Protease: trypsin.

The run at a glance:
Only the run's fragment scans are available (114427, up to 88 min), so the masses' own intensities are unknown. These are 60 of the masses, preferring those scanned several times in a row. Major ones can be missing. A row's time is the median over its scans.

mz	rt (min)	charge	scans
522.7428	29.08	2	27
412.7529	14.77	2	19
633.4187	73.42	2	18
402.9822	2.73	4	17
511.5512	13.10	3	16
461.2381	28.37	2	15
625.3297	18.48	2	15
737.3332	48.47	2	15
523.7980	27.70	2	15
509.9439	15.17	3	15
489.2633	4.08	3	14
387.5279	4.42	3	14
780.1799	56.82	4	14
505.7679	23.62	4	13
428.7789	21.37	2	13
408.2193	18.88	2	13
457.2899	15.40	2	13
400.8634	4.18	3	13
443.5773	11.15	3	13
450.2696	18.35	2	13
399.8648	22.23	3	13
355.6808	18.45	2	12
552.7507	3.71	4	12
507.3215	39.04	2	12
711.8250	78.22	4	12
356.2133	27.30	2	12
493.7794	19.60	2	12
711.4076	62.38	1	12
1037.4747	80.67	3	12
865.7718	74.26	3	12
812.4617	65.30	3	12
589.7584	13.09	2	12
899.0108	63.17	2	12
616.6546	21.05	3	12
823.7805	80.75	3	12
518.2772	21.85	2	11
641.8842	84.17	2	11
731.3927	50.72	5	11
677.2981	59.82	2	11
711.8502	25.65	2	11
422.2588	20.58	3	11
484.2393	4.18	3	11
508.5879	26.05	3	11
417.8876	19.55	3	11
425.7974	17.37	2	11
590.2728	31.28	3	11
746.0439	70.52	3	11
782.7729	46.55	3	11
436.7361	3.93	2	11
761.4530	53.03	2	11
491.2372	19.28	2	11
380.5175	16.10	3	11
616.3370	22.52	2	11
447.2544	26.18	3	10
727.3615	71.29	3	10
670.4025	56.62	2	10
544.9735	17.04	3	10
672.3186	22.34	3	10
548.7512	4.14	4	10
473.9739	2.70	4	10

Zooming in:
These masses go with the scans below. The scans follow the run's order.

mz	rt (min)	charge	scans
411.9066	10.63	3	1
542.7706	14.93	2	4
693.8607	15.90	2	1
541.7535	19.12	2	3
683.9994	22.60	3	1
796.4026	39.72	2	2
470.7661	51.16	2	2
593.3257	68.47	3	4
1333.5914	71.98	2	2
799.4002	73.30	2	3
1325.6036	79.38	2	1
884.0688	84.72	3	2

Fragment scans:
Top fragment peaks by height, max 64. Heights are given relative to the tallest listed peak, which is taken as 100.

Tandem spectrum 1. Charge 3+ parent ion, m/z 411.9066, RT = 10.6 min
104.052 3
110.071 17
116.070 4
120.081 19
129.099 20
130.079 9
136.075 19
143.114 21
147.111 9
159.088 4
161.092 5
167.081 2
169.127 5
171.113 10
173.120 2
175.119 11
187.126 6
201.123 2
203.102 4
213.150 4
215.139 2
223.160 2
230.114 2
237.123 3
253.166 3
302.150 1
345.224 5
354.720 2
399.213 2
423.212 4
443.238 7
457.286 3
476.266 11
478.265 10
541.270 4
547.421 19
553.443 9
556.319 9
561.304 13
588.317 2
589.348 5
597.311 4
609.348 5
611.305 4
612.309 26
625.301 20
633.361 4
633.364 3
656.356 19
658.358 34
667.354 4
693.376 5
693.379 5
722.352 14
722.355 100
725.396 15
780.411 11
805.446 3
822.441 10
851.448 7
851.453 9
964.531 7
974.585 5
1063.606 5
Identified fragments:
230.114 → y2
443.238 → y4
556.319 → y5
693.379 → y6
780.411 → y7
851.448 → y8
964.531 → y9
1063.606 → y10
171.113 → b2
110.071 → H immonium
Proposed peptides:
* AVVLASHLGRPN, probability 0.90

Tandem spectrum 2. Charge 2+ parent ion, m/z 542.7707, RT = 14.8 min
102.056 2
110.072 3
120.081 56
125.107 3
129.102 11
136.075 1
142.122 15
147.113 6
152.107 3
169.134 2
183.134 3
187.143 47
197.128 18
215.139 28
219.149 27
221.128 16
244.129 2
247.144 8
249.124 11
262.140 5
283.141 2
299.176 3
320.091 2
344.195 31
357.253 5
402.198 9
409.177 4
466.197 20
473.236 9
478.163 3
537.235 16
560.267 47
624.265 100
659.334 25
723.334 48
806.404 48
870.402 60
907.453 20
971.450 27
Identified fragments:
147.113 → y1
262.140 → y2
409.177 → y3
466.197 → y4
537.235 → y5
624.265 → y6
723.334 → y7
870.402 → y8
971.450 → y9
215.139 → b2
129.102 → y1-H2O
244.129 → y2-H2O
402.198 → y4-CH4SO
473.236 → y5-CH4SO
560.267 → y6-CH4SO
659.334 → y7-CH4SO
806.404 → y8-CH4SO
907.453 → y9-CH4SO
197.128 → b2-H2O
344.195 → b3-H2O
187.143 → a2
219.149 → FV-CO internal
221.128 → TF-CO internal
247.144 → FV internal
249.124 → TF internal
320.091 → GM[Oxidation]D internal
120.081 → F immonium
Proposed peptides:
* ITFVSAGM[Oxidation]DK, probability 0.99

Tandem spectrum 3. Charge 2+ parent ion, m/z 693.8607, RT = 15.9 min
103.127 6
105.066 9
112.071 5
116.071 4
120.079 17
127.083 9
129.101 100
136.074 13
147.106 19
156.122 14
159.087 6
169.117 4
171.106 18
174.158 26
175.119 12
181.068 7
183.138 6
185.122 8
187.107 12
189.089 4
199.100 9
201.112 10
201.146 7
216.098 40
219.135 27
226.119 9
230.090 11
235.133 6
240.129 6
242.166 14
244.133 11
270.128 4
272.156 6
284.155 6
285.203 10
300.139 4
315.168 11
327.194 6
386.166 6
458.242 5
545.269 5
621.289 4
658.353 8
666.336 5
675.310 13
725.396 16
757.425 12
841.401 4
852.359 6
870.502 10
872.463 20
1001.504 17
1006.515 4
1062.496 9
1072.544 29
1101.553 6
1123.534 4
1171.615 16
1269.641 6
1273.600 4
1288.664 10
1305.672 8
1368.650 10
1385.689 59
Identified fragments:
458.242 → y4
725.396 → y7
872.463 → y8
1001.504 → y9
1072.544 → y10
1171.615 → y11
216.098 → b2
315.168 → b3
129.101 → y1-H2O
120.079 → F immonium
Proposed peptides:
* SQVAEFGPLSSHK, probability 0.90

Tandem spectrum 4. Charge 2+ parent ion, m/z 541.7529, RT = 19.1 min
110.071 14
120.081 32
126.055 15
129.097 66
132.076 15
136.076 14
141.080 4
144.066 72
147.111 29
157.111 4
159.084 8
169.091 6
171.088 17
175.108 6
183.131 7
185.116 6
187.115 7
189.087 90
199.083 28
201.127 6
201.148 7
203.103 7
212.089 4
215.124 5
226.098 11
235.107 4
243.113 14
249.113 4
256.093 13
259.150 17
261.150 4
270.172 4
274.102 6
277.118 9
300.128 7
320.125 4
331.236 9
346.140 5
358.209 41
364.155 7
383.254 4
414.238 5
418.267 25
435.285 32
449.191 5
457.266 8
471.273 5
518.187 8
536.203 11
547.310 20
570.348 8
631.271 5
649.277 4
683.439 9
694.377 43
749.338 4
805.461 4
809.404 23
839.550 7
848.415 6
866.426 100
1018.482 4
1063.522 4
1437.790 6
Identified fragments:
147.111 → y1
331.236 → y3
418.267 → y4
547.310 → y5
694.377 → y6
809.404 → y7
866.426 → y8
274.102 → b3
536.203 → b5
201.127 → y2-NH3
848.415 → y8-H2O
256.093 → b3-H2O
518.187 → b5-H2O
189.087 → a2
277.118 → FE internal
320.125 → GDF internal
120.081 → F immonium
Proposed peptides:
* DTGDFESIAK, probability 0.99

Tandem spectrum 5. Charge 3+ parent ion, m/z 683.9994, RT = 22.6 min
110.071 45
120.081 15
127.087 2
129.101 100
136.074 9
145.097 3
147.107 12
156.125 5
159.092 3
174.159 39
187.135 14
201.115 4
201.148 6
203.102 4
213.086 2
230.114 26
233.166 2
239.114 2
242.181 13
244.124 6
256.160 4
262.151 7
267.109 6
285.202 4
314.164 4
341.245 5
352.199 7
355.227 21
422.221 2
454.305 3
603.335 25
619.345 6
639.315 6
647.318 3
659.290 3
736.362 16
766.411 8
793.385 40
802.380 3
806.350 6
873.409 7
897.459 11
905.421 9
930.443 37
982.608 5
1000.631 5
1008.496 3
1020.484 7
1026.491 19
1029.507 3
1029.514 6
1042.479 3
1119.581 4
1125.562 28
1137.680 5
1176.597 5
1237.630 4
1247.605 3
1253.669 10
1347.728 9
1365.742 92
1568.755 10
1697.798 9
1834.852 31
Identified fragments:
262.151 → y2
736.362 → y6
793.385 → y7
930.443 → y8
1029.514 → y9
1176.597 → y10
1247.605 → y11
1568.755 → y14
1697.798 → y15
1834.852 → y16
352.199 → b3
639.315 → b6
802.380 → b7
873.409 → b8
1020.484 → b9
110.071 → H immonium
120.081 → F immonium
136.074 → Y immonium
Proposed peptides:
* TIHEGTYAFVHGPTFESR isolated at M+1, probability 0.99

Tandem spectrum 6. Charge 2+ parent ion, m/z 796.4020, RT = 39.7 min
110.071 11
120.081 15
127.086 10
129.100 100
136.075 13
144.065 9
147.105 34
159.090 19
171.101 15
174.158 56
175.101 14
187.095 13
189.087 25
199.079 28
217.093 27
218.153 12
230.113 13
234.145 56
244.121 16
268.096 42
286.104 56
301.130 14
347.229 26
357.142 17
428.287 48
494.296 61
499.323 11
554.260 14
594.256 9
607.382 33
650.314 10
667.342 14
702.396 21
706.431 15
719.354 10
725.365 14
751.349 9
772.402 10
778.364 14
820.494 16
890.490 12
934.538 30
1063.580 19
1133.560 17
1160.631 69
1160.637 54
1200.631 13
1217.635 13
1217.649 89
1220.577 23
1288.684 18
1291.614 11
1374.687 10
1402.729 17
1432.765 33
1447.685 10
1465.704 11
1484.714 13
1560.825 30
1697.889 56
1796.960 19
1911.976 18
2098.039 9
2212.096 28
Identified fragments:
234.145 → y2
347.229 → y3
494.296 → y4
607.382 → y5
820.494 → y7
934.538 → y8
1063.580 → y9
1160.631 → y10
1217.649 → y11
1288.684 → y12
1200.631 → y11-NH3
286.104 → b3-H2O
357.142 → b4-H2O
189.087 → a2
554.260 → PENNV internal
667.342 → PENNVI internal
120.081 → F immonium
Proposed peptides:
* DTSAGPENNVIFLSK, probability 0.99

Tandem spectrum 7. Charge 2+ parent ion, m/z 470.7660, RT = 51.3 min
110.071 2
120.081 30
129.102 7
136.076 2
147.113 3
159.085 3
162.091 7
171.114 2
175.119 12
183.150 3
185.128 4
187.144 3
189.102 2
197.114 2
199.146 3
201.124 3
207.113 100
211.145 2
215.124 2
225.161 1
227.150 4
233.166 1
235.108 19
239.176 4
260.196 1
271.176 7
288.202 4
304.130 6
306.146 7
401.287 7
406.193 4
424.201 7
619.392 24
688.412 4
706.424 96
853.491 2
Identified fragments:
175.119 → y1
288.202 → y2
401.287 → y3
619.392 → y5
706.424 → y6
853.491 → y7
235.108 → b2
271.176 → y2-NH3
688.412 → y6-H2O
304.130 → b3-H2O
207.113 → a2
185.128 → AI internal
306.146 → SFA internal
120.081 → F immonium
Proposed peptides:
* SFSFAILR, probability 0.99

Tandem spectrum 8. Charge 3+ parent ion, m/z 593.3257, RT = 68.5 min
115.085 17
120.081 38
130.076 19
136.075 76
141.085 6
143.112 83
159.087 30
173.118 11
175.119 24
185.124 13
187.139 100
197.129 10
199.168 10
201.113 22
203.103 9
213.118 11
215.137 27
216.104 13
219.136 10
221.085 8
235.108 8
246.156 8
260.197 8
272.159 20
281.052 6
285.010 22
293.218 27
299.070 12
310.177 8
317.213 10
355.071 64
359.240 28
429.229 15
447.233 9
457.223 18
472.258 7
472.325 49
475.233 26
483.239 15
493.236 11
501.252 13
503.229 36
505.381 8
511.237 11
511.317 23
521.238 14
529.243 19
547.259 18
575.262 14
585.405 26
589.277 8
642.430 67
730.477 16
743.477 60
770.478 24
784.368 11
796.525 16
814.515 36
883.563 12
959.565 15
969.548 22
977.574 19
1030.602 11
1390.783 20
Identified fragments:
175.119 → y1
246.156 → y2
359.240 → y3
472.325 → y4
585.405 → y5
642.430 → y6
743.477 → y7
814.515 → y8
977.574 → y9
272.159 → b3
959.565 → y9-H2O
1030.602 → y10-H2O
784.368 → b8-NH3
136.075 → Y immonium
Proposed peptides:
* GLTNWSAAYATGLLLAR, probability 0.50
* GLTNWSAAYATGLLIAR, probability 0.50
Leucine and isoleucine cannot be told apart here.

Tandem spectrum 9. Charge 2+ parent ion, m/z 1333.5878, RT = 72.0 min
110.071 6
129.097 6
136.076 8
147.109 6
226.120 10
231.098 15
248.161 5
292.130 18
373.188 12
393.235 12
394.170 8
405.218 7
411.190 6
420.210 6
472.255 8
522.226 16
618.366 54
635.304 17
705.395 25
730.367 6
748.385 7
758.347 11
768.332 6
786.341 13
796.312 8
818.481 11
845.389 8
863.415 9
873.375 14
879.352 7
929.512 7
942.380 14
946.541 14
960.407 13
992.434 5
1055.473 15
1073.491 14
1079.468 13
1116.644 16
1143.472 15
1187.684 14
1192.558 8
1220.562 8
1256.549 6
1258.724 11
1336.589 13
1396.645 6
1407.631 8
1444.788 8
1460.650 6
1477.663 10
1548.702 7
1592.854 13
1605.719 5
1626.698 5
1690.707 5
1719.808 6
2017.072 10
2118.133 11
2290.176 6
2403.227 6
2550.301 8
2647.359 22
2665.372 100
Identified fragments:
248.161 → y2
420.210 → y4
796.312 → y7
1143.472 → y10
1256.549 → y11
1460.650 → y13
1690.707 → y15
231.098 → b2
522.226 → b4
635.304 → b5
748.385 → b6
863.415 → b7
879.352 → y8-CH4SO
992.434 → y9-CH4SO
1079.468 → y10-CH4SO
1192.558 → y11-CH4SO
1396.645 → y13-CH4SO
1626.698 → y15-CH4SO
730.367 → b6-H2O
845.389 → b7-H2O
136.076 → Y immonium
Proposed peptides:
* TEYQLLDIDDGFLSLM[Oxidation]NM[Oxidation]DGDTK, probability 0.90

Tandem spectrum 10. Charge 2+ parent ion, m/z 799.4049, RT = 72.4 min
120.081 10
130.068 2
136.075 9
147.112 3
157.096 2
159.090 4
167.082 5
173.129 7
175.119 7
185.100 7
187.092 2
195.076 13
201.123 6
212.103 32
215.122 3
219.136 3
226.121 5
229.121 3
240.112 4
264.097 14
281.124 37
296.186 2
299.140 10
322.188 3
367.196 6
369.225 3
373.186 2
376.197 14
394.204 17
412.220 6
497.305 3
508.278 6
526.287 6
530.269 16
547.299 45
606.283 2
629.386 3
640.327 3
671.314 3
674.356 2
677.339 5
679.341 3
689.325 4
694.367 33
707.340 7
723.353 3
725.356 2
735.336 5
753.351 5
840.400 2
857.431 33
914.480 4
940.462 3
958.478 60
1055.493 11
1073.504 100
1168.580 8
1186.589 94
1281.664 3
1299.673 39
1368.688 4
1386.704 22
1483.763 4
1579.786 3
Identified fragments:
175.119 → y1
322.188 → y2
547.299 → y4
694.367 → y5
857.431 → y6
958.478 → y7
1073.504 → y8
1186.589 → y9
1299.673 → y10
1386.704 → y11
1483.763 → y12
212.103 → b2
412.220 → b4
640.327 → b6
530.269 → y4-NH3
677.339 → y5-NH3
840.400 → y6-NH3
940.462 → y7-H2O
1055.493 → y8-H2O
1168.580 → y9-H2O
1281.664 → y10-H2O
1368.688 → y11-H2O
195.076 → b2-NH3
281.124 → b3-H2O
394.204 → b4-H2O
508.278 → b5-NH3
173.129 → SL-CO internal
201.123 → SL internal
226.121 → PQ internal
373.186 → FPQ internal
526.287 → PSLLD internal
120.081 → F immonium
136.075 → Y immonium
Proposed peptides:
* NPSLLDTYFPQFR, probability 0.99

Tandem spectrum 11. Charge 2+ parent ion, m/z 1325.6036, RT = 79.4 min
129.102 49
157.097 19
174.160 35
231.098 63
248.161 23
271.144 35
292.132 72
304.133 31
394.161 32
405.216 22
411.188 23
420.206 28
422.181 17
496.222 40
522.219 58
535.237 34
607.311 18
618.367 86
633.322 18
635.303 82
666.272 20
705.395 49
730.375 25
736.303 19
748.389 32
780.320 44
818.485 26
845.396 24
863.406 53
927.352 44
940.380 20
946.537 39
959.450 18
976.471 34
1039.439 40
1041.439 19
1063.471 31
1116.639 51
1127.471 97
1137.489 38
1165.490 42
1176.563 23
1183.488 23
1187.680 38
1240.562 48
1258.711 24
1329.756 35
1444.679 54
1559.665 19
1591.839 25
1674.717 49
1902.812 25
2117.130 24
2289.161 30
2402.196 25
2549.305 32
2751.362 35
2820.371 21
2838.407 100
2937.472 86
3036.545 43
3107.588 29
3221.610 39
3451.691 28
Against scan 9, this peptide measures about 15.97 Da lighter. Recurring here: that scan's b2, b4, b5, b6, y2 and y4. Moved by the same mass: that scan's y11 to 1240.562.
Identified fragments:
248.161 → y2
420.206 → y4
535.237 → y5
666.272 → y6
780.320 → y7
927.352 → y8
1127.471 → y10
1240.562 → y11
1559.665 → y14
1902.812 → y17
231.098 → b2
394.161 → b3
522.219 → b4
635.303 → b5
748.389 → b6
129.102 → y1-H2O
1063.471 → y10-CH4SO
1176.563 → y11-CH4SO
730.375 → b6-H2O
607.311 → a5
405.216 → YQL internal
Proposed peptides:
* TEYQLLDIDDGFLSLM[Oxidation]NMDGDTK, probability 0.99
Probably co-isolated: GVM[Oxidation]GYTEDAVVSSDFLGDTHSSIFDAAAGIQLSPQFVK (3+), giving b2 157.097, b3 304.133, y6 705.395, y8 946.537, b10 1039.439, y10 1116.639, y11 1187.680, y12 1258.711, y13 1329.756, y15 1591.839, y22 2289.161, y24 2549.305, y26 2751.362, y27 2838.407, y28 2937.472, y29 3036.545, y30 3107.588

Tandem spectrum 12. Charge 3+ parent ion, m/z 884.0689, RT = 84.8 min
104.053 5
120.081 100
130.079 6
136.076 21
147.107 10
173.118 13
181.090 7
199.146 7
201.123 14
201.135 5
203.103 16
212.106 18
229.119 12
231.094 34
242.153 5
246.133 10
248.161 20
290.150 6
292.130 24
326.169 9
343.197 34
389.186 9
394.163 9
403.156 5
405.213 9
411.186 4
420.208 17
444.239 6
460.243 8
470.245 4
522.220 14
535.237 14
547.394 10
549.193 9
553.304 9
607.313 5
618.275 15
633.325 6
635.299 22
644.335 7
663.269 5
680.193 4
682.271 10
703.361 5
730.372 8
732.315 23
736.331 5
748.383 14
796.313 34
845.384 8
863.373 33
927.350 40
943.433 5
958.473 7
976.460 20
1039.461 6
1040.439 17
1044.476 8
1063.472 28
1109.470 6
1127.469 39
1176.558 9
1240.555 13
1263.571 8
Same neutral mass as scan 11, at another charge, but 5 min later. A modification may sit on another residue here, which would move the fragments between the two sites. The peaks in common include scan 11's b5, b6, y2, y4, y5, y8, y10 and y11.
Identified fragments:
248.161 → y2
420.208 → y4
535.237 → y5
682.271 → y6
796.313 → y7
927.350 → y8
1040.439 → y9
1127.469 → y10
1240.555 → y11
231.094 → b2
394.163 → b3
522.220 → b4
635.299 → b5
748.383 → b6
1263.571 → b11
732.315 → y7-CH4SO
1063.472 → y10-CH4SO
1109.470 → y10-H2O
1176.558 → y11-CH4SO
618.275 → b5-NH3
730.372 → b6-H2O
958.473 → b8-H2O
203.103 → a2
201.123 → LS internal
229.119 → LD internal
292.130 → YQ internal
405.213 → YQL internal
104.053 → M immonium
120.081 → F immonium
136.076 → Y immonium
Proposed peptides:
* TEYQLLDIDDGFLSLMNM[Oxidation]DGDTK, probability 0.99

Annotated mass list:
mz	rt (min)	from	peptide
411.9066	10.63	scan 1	AVVLASHLGRPN
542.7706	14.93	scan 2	ITFVSAGM[Oxidation]DK
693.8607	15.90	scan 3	SQVAEFGPLSSHK
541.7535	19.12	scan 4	DTGDFESIAK
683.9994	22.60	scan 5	TIHEGTYAFVHGPTFESR isolated at M+1
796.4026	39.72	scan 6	DTSAGPENNVIFLSK
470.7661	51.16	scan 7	SFSFAILR
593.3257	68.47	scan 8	GLTNWSAAYATGLLLAR (I or L uncertain)
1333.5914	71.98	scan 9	TEYQLLDIDDGFLSLM[Oxidation]NM[Oxidation]DGDTK
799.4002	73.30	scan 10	NPSLLDTYFPQFR
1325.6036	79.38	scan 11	TEYQLLDIDDGFLSLM[Oxidation]NMDGDTK
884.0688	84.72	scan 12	TEYQLLDIDDGFLSLMNM[Oxidation]DGDTK